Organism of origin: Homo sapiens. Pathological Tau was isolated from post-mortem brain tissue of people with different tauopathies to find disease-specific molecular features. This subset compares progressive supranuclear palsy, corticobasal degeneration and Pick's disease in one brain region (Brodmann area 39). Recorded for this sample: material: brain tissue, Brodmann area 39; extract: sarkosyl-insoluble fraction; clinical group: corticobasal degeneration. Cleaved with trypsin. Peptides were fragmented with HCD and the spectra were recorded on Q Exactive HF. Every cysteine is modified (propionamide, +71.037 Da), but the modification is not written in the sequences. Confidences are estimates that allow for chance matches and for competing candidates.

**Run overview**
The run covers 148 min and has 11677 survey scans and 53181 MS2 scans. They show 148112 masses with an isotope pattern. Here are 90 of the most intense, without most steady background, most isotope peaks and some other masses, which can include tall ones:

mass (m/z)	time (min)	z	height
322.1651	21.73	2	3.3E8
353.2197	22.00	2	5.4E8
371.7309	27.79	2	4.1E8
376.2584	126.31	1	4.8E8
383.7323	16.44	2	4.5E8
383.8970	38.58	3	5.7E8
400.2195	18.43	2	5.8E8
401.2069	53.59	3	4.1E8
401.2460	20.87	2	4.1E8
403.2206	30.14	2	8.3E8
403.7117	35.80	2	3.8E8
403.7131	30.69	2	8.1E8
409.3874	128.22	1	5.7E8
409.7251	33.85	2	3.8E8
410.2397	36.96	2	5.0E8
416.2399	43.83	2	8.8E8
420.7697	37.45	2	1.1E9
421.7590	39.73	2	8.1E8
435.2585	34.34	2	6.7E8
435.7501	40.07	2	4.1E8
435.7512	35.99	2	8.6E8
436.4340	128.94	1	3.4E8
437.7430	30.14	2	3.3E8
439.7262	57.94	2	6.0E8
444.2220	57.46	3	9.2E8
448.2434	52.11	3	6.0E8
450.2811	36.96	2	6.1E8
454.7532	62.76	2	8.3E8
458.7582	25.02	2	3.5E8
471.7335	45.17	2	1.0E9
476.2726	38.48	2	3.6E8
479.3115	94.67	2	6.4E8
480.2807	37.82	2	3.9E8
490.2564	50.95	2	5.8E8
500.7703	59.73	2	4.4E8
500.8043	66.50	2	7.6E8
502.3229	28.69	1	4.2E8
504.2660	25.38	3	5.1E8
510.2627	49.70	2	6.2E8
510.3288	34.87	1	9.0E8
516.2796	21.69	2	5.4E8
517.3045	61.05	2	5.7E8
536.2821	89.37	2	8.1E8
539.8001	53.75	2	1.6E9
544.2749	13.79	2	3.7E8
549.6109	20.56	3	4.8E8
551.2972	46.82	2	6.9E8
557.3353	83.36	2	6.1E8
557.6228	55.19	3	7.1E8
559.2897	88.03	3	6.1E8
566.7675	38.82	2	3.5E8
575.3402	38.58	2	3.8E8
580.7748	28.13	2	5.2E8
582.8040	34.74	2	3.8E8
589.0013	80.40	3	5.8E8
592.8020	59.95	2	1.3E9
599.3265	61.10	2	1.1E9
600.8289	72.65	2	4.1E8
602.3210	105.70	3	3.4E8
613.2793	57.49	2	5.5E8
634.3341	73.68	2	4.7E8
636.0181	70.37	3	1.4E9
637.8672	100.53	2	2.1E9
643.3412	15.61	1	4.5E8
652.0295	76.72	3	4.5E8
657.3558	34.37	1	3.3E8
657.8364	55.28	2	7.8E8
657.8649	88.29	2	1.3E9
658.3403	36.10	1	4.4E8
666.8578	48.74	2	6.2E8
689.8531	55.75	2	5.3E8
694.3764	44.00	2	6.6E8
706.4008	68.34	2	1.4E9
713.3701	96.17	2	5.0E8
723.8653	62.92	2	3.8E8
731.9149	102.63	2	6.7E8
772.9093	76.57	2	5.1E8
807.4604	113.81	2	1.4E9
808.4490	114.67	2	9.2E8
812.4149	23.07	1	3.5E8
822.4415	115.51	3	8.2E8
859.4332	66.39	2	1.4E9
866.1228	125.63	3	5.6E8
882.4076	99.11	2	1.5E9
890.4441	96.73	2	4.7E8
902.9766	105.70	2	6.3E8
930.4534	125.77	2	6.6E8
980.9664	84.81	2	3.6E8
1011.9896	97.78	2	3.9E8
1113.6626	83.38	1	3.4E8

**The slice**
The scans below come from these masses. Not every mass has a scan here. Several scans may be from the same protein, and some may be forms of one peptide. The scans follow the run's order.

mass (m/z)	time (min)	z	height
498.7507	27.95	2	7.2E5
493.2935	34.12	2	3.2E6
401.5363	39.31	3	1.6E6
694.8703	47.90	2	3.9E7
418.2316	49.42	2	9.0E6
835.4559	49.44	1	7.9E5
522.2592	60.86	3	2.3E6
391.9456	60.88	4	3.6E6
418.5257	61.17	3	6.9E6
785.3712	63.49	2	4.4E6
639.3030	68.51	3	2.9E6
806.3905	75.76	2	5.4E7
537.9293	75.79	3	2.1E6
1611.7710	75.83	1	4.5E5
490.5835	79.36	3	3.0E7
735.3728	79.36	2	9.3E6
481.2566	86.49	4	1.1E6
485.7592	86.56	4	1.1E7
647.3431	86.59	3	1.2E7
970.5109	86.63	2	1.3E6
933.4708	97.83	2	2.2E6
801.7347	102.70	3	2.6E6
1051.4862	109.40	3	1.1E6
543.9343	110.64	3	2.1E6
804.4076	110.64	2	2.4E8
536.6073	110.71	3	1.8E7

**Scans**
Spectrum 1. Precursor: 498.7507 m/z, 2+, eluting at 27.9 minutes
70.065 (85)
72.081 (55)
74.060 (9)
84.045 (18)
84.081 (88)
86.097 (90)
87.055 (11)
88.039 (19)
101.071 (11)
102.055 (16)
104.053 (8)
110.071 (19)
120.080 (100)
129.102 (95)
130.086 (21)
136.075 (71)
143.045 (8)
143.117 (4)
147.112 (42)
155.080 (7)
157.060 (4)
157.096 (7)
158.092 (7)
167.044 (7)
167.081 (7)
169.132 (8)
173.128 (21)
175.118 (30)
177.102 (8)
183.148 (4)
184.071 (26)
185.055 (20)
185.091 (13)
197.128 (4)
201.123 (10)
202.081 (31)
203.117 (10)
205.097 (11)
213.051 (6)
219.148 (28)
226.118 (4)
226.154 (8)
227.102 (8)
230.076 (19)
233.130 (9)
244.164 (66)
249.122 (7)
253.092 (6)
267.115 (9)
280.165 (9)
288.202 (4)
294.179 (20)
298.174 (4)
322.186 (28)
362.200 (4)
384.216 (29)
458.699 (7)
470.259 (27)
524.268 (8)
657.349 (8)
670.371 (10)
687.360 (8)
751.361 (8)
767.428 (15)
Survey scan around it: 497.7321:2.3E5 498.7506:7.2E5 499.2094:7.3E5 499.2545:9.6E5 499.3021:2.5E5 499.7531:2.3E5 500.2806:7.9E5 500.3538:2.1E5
Best match: NDPSLPEPK
Confidence: confident, 99%
Other candidates: -
Fragment assignments:
129.10 y1-H2O
86.10 L/I immonium
84.08 K-NH3 immonium
70.07 P immonium
244.16 y2
147.11 y1
202.08 a2
384.22 y7++
470.26 y4
130.09 y1-NH3
230.08 b2
88.04 D immonium
84.05 E-H2O immonium
102.06 E immonium
767.43 y7
87.06 a1
670.37 y6
280.17 internal PSL-H2O
226.15 y2-H2O
524.27 internal PSLPE
213.05 b2-NH3
298.17 internal PSL

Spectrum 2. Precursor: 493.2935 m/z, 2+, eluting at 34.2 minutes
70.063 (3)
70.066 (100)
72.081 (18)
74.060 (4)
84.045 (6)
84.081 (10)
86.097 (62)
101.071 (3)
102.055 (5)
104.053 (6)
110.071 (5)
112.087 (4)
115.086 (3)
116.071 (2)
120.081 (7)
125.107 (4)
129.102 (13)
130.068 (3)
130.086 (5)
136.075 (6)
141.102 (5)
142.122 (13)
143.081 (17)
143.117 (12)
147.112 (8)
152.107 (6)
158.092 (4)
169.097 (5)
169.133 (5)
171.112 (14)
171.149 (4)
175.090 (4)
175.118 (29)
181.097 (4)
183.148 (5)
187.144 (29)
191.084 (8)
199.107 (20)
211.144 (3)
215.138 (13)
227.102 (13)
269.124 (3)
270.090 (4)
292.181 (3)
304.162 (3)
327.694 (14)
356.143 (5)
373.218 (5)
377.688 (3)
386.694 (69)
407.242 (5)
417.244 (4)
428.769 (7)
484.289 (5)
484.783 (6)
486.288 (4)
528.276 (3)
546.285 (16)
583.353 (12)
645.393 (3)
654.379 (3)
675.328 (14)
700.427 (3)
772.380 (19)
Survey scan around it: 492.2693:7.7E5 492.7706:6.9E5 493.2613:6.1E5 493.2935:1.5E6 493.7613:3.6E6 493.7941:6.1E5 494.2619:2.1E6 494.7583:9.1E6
Best match: ERAVELLR
Confidence: leaning, 65%
Other candidates: anything else [doubtful, 35%]
Fragment assignments:
86.10 L/I immonium
175.12 y1
72.08 V immonium
428.77 y7++
484.78 parent-NH3++
84.05 E-H2O immonium
484.29 parent-H2O++
102.06 a1
158.09 y1-NH3
112.09 R-NH3 immonium
269.12 b2-NH3
700.43 y6

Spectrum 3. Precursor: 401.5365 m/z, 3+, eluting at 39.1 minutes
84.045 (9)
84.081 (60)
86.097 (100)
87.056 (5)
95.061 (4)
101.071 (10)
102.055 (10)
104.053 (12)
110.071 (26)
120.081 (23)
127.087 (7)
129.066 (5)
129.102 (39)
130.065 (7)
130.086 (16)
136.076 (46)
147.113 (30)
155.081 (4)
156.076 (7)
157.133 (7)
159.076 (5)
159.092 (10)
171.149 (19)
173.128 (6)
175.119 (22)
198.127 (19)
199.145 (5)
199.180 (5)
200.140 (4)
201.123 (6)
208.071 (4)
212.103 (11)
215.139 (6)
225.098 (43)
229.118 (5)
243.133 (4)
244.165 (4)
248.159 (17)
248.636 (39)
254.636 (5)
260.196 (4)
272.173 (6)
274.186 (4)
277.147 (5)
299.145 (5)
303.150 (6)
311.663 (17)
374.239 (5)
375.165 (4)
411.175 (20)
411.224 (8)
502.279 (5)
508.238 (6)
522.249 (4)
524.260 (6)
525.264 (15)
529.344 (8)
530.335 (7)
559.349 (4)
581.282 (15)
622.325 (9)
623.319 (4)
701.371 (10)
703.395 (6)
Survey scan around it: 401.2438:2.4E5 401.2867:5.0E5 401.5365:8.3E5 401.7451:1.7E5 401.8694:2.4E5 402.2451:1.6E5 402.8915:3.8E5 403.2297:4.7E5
Best match: SHWLGPNYTK
Confidence: confident, 99%
Other candidates: -
Fragment assignments:
86.10 L/I immonium
84.08 K-NH3 immonium
136.08 Y immonium
225.10 b2
129.10 y1-H2O
147.11 y1
110.07 H immonium
411.18 b3
248.16 y2
311.66 y5++
130.09 y1-NH3
525.26 y4
581.28 b5
212.10 internal PN
159.09 W immonium
411.22 y3
127.09 internal GP-CO
303.15 y5-NH3++
508.24 y4-NH3
524.26 b4
87.06 N immonium
375.17 internal PNY
155.08 internal GP

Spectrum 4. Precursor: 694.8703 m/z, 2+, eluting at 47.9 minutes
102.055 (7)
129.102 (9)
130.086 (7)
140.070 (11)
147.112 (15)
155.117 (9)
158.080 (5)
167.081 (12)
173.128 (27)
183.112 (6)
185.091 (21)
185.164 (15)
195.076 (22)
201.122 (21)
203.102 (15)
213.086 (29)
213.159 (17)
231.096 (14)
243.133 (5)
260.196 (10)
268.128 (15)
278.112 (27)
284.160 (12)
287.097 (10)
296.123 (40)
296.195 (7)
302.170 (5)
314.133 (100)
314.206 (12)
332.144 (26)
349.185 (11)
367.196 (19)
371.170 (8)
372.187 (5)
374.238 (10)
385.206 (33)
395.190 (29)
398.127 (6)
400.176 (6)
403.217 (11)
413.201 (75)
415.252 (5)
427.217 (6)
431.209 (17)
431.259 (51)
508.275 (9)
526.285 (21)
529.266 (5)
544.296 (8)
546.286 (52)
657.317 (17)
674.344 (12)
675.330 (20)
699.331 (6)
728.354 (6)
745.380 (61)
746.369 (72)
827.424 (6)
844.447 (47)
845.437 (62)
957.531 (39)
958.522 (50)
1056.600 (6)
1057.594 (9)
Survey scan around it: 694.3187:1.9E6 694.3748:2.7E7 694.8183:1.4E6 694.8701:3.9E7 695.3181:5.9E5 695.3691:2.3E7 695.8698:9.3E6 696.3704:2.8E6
Best match: TELGNSDLKGNLK
Confidence: fairly confident, 90%
Other candidates: -
Fragment assignments:
431.26 y4
213.09 b2-H2O
147.11 y1
203.10 a2
231.10 b2
260.20 y2
374.24 y3
129.10 y1-H2O
130.09 y1-NH3
102.06 E immonium

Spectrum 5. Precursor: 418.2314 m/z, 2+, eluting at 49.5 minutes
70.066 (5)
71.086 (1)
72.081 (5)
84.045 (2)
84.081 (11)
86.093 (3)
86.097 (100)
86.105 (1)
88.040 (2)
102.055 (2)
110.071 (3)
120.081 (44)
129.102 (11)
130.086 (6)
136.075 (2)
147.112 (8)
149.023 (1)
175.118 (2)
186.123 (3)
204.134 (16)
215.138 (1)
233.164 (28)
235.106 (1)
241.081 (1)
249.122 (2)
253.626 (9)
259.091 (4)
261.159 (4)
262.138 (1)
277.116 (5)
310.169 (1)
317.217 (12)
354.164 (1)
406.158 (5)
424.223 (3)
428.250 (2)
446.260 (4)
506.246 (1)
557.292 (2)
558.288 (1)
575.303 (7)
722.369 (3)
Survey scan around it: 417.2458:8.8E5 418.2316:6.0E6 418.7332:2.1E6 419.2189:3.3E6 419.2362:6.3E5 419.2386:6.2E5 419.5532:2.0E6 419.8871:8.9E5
Best match: LFEELGK
Confidence: confident, 99%
Other candidates: -
Fragment assignments:
86.10 L/I immonium
120.08 F immonium
233.16 a2
204.13 y2
317.22 y3
129.10 y1-H2O
84.08 K-NH3 immonium
147.11 y1
575.30 y5
130.09 y1-NH3
406.16 internal FEE
277.12 internal FE
259.09 internal EE
446.26 y4
261.16 b2
186.12 y2-H2O
722.37 y6
428.25 y4-H2O
84.05 E-H2O immonium
249.12 internal FE-CO
557.29 y5-H2O
102.06 E immonium
241.08 internal EE-H2O

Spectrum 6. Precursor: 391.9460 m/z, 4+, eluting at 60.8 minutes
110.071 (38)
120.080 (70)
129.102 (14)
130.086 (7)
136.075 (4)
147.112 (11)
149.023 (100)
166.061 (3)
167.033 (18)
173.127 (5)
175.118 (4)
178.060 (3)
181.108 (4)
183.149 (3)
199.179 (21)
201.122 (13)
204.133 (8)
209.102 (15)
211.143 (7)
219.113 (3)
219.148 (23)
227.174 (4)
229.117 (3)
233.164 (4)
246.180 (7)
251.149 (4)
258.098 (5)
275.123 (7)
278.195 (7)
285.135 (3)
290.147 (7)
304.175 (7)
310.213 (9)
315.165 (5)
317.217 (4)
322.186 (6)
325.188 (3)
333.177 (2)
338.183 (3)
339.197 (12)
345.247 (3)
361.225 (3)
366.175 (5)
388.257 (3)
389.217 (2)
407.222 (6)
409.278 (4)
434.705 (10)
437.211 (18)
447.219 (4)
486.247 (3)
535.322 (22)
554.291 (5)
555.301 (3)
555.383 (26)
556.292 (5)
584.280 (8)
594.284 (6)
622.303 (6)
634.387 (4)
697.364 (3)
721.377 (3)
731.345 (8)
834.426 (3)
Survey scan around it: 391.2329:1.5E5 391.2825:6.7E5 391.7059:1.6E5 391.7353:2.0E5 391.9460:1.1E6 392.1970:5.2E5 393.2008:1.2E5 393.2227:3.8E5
Best match: HALDFIHHFNEGK
Confidence: confident, 99%
Other candidates: -
Fragment assignments:
120.08 F immonium
110.07 H immonium
437.21 b4
209.10 b2
129.10 y1-H2O
147.11 y1
434.71 y7++
204.13 y2
584.28 b5
731.35 y6
304.18 b3-H2O
130.09 y1-NH3
594.28 y5
322.19 b3
315.17 y3-H2O
366.18 y6++
181.11 a2
447.22 y4
834.43 b7
697.36 b6
219.11 b4++
486.25 b8++
333.18 y3

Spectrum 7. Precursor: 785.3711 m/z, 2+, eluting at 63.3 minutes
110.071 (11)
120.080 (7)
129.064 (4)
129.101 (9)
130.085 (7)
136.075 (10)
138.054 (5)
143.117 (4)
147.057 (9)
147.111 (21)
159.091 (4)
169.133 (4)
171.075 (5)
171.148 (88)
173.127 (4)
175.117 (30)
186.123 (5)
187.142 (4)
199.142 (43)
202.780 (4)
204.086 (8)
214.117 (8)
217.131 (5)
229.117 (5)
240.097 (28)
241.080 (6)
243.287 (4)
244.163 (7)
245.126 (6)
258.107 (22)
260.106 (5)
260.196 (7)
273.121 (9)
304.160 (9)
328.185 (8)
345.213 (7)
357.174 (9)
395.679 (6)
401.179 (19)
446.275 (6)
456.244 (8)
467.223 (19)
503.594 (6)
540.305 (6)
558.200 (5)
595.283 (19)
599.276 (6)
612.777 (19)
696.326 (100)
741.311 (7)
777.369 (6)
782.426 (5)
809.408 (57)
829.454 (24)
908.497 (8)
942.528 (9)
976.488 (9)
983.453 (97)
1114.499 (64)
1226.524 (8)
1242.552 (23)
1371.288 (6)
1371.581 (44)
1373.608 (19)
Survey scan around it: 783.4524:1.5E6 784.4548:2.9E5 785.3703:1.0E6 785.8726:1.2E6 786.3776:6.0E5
Best match: VVEQMCITQYER
Confidence: confident, 99%
Other candidates: -
Fragment assignments:
696.33 y5
983.45 y7
171.15 a2
1114.50 y8
809.41 y6
1371.58 y10
199.14 b2
175.12 y1
240.10 internal EQ-H2O
1242.55 y9
258.11 internal EQ
612.78 y9-H2O++
467.22 y3
595.28 y4
136.08 Y immonium
357.17 internal VEQ
304.16 y2
328.19 b3
456.24 b4
229.12 internal VE
260.11 internal QM

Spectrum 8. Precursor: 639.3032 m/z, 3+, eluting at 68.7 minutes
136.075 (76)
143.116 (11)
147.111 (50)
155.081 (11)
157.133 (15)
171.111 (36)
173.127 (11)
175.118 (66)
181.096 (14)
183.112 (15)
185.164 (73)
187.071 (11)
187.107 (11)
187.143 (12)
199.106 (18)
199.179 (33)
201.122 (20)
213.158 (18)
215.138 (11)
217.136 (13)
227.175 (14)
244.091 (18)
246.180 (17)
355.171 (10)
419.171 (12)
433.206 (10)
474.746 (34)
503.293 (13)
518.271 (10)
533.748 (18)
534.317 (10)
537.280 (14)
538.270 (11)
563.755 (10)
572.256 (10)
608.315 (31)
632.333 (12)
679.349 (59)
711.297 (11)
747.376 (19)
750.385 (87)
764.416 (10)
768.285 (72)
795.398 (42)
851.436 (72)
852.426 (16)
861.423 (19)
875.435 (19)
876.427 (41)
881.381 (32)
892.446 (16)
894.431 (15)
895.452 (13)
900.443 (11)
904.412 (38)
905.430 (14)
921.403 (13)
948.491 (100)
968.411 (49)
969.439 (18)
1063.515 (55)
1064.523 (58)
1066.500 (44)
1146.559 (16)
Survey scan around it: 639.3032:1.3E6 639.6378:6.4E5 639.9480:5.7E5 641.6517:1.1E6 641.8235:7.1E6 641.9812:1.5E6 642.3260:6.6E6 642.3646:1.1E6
Best match: M(+15.99)RN(+0.98)GYELSPTAAANFTR
Confidence: confident, 98%
Other candidates: -
Fragment assignments:
948.49 y9
750.39 y7
136.08 Y immonium
851.44 y8
768.29 b6
175.12 y1
679.35 y6
968.41 b8
876.43 y16-NH3++
904.41 b8-CH4SO
171.11 internal PT-CO
474.75 y9++
881.38 b7
608.32 y5
201.12 internal LS
199.11 internal PT
183.11 internal LS-H2O
181.10 internal PT-H2O
537.28 y4
419.17 b3
173.13 internal LS-CO
518.27 y10++
355.17 b3-CH4SO

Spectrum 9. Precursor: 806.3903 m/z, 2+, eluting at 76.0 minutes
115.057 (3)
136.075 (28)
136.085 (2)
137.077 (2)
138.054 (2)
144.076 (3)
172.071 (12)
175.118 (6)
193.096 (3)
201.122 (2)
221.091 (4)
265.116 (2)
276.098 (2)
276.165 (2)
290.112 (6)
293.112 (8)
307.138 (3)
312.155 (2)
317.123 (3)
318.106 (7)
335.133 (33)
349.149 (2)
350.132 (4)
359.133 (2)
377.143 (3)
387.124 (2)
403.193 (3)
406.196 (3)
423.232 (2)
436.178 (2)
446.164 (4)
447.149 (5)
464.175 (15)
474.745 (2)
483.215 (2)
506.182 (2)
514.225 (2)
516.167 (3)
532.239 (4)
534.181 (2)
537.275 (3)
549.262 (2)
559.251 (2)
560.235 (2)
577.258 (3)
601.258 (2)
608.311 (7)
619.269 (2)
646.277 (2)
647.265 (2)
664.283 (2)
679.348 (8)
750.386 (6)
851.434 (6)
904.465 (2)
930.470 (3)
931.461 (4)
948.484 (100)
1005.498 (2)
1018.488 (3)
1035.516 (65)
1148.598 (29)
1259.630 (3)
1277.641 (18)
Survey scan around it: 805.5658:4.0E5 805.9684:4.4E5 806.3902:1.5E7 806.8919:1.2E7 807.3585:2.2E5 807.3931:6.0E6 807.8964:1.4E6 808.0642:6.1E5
Against scan 8, this peptide measures about 304.12 Da lighter. The peaks in common include that scan's y1, y4, y5, y6, y7, y8, y9 and y9++. Moved by the same mass: scan 8's b6 to 464.18 (b4 here), b7 to 577.26 (b5 here), b8 to 664.28 (b6 here).
Best match: NGYELSPTAAANFTR
Confidence: confident, 99%
Other candidates: -
Fragment assignments:
948.48 y9
1035.52 y10
335.13 b3
1148.60 y11
136.08 Y immonium
1277.64 y12
464.18 b4
172.07 b2
679.35 y6
293.11 internal YE
318.11 b3-NH3
608.31 y5
750.39 y7
851.43 y8
175.12 y1
447.15 b4-NH3
931.46 y9-NH3
446.16 b4-H2O
350.13 internal GYE
221.09 internal GY
193.10 internal GY-CO
307.14 a3
537.28 y4
406.20 internal YEL
317.12 b3-H2O
1259.63 y12-H2O
1018.49 y10-NH3
930.47 y9-H2O
144.08 a2
577.26 b5
560.24 b5-NH3
549.26 a5
647.27 b6-NH3
436.18 a4
265.12 internal YE-CO
474.75 y9++
646.28 b6-H2O
276.17 y2
664.28 b6
201.12 internal LS
423.23 y3
559.25 b5-H2O
137.08 Y immonium iso1

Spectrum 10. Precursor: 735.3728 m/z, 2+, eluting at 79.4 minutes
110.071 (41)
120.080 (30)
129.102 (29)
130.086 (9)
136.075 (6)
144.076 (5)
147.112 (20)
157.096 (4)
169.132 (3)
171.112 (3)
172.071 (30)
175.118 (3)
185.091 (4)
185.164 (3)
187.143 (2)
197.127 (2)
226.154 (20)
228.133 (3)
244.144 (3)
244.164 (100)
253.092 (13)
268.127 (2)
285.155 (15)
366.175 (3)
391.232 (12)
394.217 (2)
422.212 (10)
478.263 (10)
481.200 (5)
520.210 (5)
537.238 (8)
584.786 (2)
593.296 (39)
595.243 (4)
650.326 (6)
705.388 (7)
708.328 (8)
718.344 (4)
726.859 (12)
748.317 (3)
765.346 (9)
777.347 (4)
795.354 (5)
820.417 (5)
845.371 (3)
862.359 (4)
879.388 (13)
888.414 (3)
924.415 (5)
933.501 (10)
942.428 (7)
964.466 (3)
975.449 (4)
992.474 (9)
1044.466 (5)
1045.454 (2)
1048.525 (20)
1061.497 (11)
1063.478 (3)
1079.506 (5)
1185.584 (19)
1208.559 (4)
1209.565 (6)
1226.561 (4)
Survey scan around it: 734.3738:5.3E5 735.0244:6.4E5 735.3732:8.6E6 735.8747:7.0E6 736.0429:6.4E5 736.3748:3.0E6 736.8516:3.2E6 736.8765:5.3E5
Best match: NGIHDLDNISFPK
Confidence: confident, 99%
Other candidates: -
Fragment assignments:
244.16 y2
110.07 H immonium
593.30 y10++
172.07 b2
120.08 F immonium
129.10 y1-H2O
226.15 y2-H2O
147.11 y1
1048.53 y9
1185.58 y10
285.16 b3
879.39 b8
253.09 internal HD
726.86 parent-NH3++
391.23 y3
1061.50 b10-H2O
933.50 y8
422.21 b4
478.26 y4
130.09 y1-NH3
992.47 b9
765.35 b7
537.24 b5
705.39 y6
650.33 b6
1209.57 b11-H2O iso1
820.42 y7
481.20 internal HDLD
1079.51 b10
144.08 a2
520.21 b5-NH3
1208.56 b11-H2O
862.36 b8-NH3
975.45 b9-NH3
228.13 internal NI
748.32 b7-NH3
171.11 internal GI
366.18 internal IHD
394.22 a4
584.79 y10-NH3++
268.13 b3-NH3

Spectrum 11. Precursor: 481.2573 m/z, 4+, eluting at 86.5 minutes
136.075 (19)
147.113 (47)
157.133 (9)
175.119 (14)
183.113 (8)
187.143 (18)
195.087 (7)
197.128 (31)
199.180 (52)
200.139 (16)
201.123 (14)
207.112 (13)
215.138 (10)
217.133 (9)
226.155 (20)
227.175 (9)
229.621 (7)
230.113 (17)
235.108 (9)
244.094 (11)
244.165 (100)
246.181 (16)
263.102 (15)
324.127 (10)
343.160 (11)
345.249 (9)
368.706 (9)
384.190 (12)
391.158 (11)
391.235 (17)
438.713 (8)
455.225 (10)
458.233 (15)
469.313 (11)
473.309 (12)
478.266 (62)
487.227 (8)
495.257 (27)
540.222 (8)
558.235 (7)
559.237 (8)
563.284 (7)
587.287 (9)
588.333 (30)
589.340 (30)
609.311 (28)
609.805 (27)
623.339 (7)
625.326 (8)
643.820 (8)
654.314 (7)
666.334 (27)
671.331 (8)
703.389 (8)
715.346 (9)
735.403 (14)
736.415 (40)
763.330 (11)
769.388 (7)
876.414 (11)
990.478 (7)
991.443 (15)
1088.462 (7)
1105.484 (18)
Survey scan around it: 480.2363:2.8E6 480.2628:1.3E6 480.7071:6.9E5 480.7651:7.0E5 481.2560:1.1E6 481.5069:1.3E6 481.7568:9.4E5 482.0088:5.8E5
Compared with scan 10, this peptide measures about 452.27 Da heavier. Recurring here: scan 10's y1, y2, y3 and y4.
Best match: IIDKN(-17.03)GIHDLDNISFPK
Confidence: leaning, 65%
Other candidates: anything else [doubtful, 35%]
Fragment assignments:
244.17 y2
478.27 y4
199.18 a2
147.11 y1
609.31 b11++
666.33 b12++
495.26 b9++
226.16 y2-H2O
391.24 y3
343.16 internal LDN
227.18 b2

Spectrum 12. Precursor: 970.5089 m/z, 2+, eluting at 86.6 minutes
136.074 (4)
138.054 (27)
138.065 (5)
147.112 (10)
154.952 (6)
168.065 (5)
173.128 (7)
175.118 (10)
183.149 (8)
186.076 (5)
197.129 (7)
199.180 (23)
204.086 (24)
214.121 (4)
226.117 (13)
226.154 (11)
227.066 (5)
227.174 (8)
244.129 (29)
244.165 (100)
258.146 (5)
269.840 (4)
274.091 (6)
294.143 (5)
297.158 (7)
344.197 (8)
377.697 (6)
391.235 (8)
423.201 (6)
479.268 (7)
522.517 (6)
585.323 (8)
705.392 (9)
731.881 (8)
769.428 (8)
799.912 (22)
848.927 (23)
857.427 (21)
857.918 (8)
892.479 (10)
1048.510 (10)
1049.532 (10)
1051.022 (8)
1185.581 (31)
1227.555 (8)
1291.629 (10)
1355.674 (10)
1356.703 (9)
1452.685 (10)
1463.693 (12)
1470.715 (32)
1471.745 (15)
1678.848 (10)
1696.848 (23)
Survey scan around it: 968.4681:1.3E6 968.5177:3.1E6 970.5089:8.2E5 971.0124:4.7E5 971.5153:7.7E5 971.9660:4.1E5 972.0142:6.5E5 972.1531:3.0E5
Relative to scan 10, this peptide measures about 470.27 Da heavier. Shared peaks include that scan's y1, y2, y3, y6, y9 and y10. Shifted by that mass: scan 10's b4 to 892.48 (b8 here).
Best match: IIDKN(+0.98)GIHDLDNISFPK
Confidence: confident, 99%
Other candidates: -
Fragment assignments:
244.17 y2
1470.72 y13
1185.58 y10
244.13 internal DK
199.18 a2
848.93 b15++
1696.85 b15
799.91 y14++
857.43 y15++
226.15 y2-H2O
892.48 b8
1678.85 b15-H2O
1048.51 y9
1355.67 y12
147.11 y1
1452.69 y13-H2O
705.39 y6
585.32 b5
391.24 y3
227.17 b2
731.88 b13++

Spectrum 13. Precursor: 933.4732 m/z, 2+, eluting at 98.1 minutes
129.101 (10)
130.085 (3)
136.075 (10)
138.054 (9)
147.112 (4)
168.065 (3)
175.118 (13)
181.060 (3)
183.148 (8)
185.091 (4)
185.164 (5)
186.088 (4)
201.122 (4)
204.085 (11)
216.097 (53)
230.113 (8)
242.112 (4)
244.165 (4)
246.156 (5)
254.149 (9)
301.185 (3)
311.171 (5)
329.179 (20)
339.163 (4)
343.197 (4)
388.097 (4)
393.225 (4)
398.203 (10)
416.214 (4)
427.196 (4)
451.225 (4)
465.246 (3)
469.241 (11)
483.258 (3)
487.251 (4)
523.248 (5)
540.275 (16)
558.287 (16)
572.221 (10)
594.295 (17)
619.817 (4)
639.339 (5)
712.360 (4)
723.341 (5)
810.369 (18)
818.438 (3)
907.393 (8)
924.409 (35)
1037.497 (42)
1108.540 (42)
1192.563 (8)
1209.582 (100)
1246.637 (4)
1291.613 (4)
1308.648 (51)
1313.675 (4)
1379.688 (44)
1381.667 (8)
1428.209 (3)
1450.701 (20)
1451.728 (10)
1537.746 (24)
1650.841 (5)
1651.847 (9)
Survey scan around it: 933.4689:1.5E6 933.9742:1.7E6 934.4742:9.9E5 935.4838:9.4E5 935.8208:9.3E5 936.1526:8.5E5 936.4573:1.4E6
Best match: SQLSAAVTALNSESNFAR
Confidence: confident, 99%
Other candidates: -
Fragment assignments:
1209.58 y11
216.10 b2
1308.65 y12
1379.69 y13
1037.50 y9
1108.54 y10
924.41 y8
1537.75 y15
329.18 b3
1450.70 y14
810.37 y7
594.30 y5
540.28 b6-H2O
558.29 b6
175.12 y1
469.24 b5-H2O
398.20 b4-H2O
1651.85 y16 iso1
1192.56 y11-NH3
230.11 internal SAA
907.39 y8-NH3
311.17 b3-H2O
639.34 b7-H2O
1650.84 y16
723.34 y6
246.16 y2
416.21 b4
393.23 y3
343.20 internal LSAA
1291.61 y12-NH3
487.25 b5
201.12 internal LS
301.19 a3

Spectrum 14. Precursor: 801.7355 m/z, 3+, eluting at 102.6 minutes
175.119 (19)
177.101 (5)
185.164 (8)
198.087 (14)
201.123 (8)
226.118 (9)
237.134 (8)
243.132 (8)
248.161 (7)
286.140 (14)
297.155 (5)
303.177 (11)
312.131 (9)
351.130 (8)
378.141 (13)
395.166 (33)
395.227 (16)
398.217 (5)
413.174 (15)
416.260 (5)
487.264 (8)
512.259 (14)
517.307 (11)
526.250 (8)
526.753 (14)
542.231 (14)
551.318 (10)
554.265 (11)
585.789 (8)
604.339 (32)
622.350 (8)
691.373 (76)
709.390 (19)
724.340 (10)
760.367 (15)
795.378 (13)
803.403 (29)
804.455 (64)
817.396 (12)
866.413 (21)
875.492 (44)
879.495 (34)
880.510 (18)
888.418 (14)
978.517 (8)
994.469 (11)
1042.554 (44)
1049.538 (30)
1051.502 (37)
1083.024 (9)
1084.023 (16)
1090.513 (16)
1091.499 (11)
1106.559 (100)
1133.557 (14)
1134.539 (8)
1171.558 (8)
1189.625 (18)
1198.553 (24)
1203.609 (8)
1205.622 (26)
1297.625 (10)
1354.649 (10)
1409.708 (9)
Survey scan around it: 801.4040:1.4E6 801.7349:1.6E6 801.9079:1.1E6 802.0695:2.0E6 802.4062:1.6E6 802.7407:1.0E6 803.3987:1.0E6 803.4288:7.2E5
Best match: FLHNPDAAQGFVGCALSSTIQR
Confidence: confident, 99%
Other candidates: -
Fragment assignments:
1106.56 y10
691.37 y6
804.46 y7
875.49 y8
1051.50 b10
604.34 y5
1049.54 y9
1205.62 y11
1198.55 b11
866.41 b8
175.12 y1
512.26 b4
795.38 b7
994.47 b9
517.31 y4
303.18 y2
1297.63 b12
1354.65 b13
724.34 b6
1409.71 y13
526.25 b10++
201.12 internal LS
398.22 b3
416.26 y3

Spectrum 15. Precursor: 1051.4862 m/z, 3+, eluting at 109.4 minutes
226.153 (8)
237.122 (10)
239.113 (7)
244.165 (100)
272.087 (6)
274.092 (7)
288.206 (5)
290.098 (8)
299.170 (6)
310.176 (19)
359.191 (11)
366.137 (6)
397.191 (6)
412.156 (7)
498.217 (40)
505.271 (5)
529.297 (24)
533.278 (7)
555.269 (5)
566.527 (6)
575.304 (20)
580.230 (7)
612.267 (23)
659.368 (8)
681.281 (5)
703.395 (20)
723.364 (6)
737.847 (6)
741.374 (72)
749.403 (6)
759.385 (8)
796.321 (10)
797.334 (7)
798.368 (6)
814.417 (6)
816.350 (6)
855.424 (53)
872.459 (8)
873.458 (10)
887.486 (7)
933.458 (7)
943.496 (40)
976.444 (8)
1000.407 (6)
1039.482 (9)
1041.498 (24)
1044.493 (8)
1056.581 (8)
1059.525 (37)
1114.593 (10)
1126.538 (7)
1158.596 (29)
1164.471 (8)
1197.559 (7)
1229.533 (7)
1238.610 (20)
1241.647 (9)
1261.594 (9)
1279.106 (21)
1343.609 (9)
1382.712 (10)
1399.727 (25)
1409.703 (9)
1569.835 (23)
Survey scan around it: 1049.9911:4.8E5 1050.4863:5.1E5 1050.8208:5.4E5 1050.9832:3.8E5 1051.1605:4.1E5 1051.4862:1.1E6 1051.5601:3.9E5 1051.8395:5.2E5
Best match: TYM(+15.99)LAFDVNDEKN(+0.98)WGLSVYADKPETTK
Confidence: tentative, 50%
Other candidates: anything else [tentative, 50%]
Fragment assignments:
855.42 y15++
1041.50 y18++
1279.11 y22++
1238.61 y11
703.40 y6
575.30 y5
237.12 a2
412.16 b3

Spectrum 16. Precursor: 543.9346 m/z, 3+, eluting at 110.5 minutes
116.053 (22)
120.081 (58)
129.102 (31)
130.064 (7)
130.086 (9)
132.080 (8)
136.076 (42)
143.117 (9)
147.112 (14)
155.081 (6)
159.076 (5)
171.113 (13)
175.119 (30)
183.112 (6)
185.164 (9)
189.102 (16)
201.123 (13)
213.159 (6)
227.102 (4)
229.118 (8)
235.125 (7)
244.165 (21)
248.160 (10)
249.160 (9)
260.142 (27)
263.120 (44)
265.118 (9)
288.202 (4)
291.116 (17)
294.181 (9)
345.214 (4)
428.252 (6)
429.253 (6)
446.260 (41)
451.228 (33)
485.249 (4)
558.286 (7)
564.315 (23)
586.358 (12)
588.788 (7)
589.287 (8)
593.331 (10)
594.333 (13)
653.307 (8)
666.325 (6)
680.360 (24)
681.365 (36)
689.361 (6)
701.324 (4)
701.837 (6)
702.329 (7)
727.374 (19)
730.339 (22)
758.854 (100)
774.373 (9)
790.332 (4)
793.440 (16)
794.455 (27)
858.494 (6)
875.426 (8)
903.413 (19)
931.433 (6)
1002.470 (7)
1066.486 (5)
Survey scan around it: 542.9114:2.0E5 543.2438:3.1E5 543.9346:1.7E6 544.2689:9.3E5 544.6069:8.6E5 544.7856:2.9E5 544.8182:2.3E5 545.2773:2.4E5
Best match: LGGPEAGLGEYLFER + a sodium ion in place of a proton (+21.982 Da) (site open)
Confidence: fairly confident, 90%
Other candidates: -
Fragment assignments:
758.85 y14++
120.08 F immonium
136.08 Y immonium
451.23 y3
175.12 y1
564.32 y4
730.34 y13++
727.37 y5
903.41 b10
171.11 b2
143.12 a2
875.43 a10
653.31 y11++
589.29 y10++ iso1
588.79 y10++
701.84 y12++
1066.49 b11

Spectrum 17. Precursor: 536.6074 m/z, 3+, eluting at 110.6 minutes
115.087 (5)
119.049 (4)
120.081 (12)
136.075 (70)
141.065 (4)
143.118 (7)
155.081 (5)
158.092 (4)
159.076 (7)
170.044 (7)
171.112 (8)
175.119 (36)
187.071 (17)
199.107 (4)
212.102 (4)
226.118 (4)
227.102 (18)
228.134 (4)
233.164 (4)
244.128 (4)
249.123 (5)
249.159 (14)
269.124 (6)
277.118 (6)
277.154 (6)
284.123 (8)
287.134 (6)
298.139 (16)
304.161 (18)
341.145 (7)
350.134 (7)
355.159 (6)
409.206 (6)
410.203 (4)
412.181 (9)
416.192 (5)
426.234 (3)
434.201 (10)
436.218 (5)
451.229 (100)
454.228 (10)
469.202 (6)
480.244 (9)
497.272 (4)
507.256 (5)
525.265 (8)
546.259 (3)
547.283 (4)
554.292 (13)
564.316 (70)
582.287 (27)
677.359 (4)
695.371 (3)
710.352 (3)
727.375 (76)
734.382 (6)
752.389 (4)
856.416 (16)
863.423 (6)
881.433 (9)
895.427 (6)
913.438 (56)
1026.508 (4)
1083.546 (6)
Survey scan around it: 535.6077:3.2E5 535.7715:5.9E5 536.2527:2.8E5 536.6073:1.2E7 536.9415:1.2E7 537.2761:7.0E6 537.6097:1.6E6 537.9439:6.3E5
Against scan 16, the neutral mass is about 21.98 Da lighter. Shared peaks include scan 16's b2, y1, y3, y4 and y5. Shifted by that mass: that scan's b10 to 881.43.
Best match: LGGPEAGLGEYLFER
Confidence: confident, 99%
Other candidates: -
Fragment assignments:
451.23 y3
727.38 y5
136.08 Y immonium
564.32 y4
913.44 y7
175.12 y1
582.29 b7
227.10 internal PE
304.16 y2
187.07 internal GE
298.14 internal PEA
856.42 y6
249.16 internal YL-CO
554.29 a7
120.08 F immonium
454.23 b5
434.20 y3-NH3
881.43 b10
284.12 internal GPE
171.11 b2
525.27 b6
341.15 internal GGPE
350.13 internal GEY
143.12 a2
159.08 internal GE-CO
355.16 internal GPEA
277.15 internal YL
734.38 b9-H2O
277.12 internal FE
1083.55 y9
287.13 y2-NH3
863.42 b10-H2O
895.43 y7-H2O
507.26 b6-H2O
155.08 internal GP
249.12 internal FE-CO
436.22 b5-H2O
226.12 y3++
158.09 y1-NH3
547.28 y4-NH3
497.27 a6
677.36 b8-H2O
228.13 b3
199.11 internal PE-CO
212.10 internal GGP
752.39 b9
426.23 a5
695.37 b8
710.35 y5-NH3

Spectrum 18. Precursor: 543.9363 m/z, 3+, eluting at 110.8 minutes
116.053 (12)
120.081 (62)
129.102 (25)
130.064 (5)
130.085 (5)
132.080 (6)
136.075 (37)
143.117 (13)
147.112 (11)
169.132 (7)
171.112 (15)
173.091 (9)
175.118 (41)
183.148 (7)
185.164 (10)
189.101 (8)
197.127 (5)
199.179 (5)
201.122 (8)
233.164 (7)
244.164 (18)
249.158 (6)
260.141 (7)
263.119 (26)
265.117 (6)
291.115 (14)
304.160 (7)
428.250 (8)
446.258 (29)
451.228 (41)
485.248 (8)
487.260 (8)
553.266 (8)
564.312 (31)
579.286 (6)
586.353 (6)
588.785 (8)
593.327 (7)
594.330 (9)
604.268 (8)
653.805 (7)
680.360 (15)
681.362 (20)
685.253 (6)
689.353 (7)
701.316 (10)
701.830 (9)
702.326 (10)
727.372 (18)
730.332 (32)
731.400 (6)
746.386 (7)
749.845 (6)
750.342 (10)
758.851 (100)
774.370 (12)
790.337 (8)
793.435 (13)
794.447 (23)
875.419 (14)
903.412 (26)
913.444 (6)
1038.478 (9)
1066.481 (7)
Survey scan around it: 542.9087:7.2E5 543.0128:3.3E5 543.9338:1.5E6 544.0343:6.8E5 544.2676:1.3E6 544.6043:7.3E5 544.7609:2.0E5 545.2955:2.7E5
Same neutral mass and time as scan 16, whose b11, y3, y4, y5, y10++, y12++, y13++ and y14++ are here too. So this is probably the same peptide, although on its own this scan gives no match.
Best match: no confident match

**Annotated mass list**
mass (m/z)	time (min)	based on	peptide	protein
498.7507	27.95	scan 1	NDPSLPEPK	NARS1
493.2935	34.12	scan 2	ERAVELLR (uncertain)	PSMB2, if the peptide is right
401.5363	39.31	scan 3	SHWLGPNYTK	AMPD2
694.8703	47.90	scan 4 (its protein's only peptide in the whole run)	TELGNSDLKGNLK	LRRIQ1 (rests on one peptide)
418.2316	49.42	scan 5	LFEELGK	CAMK2A (or a close relative)
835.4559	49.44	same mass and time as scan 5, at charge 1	LFEELGK	CAMK2A (or a close relative)
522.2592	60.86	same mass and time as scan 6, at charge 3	HALDFIHHFNEGK	ASPA
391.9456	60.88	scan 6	HALDFIHHFNEGK	ASPA
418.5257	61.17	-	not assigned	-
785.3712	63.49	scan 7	VVEQMCITQYER	PRNP
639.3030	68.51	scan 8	M(+15.99)RN(+0.98)GYELSPTAAANFTR	PSMB2
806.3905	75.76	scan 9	NGYELSPTAAANFTR	PSMB2
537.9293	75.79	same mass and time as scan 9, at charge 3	NGYELSPTAAANFTR	PSMB2
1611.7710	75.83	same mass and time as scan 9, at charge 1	NGYELSPTAAANFTR	PSMB2
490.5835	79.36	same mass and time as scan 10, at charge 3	NGIHDLDNISFPK	PSMB2
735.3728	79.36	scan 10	NGIHDLDNISFPK	PSMB2
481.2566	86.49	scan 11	IIDKN(-17.03)GIHDLDNISFPK (uncertain)	PSMB2, if the peptide is right
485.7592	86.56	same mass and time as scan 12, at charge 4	IIDKN(+0.98)GIHDLDNISFPK	PSMB2
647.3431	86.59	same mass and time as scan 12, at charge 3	IIDKN(+0.98)GIHDLDNISFPK	PSMB2
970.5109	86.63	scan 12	IIDKN(+0.98)GIHDLDNISFPK	PSMB2
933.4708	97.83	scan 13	SQLSAAVTALNSESNFAR	CS
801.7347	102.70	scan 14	FLHNPDAAQGFVGCALSSTIQR	SELENBP1
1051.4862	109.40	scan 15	TYM(+15.99)LAFDVNDEKN(+0.98)WGLSVYADKPETTK (only a guess)	ORM1, if the peptide is right
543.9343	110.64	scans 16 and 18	LGGPEAGLGEYLFER with a sodium ion in place of a proton (+21.982 Da); the site is not settled	FTL
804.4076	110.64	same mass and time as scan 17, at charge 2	LGGPEAGLGEYLFER	FTL
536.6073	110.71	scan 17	LGGPEAGLGEYLFER	FTL

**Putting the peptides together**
- Scans 8, 9, 10 and 12: 4 peptides of Proteasome subunit beta type-2 (PSMB2, P49721). These scans cover residues 69-85 and 182-198 of its 201 residues. Scans 2 and 11 may belong here too.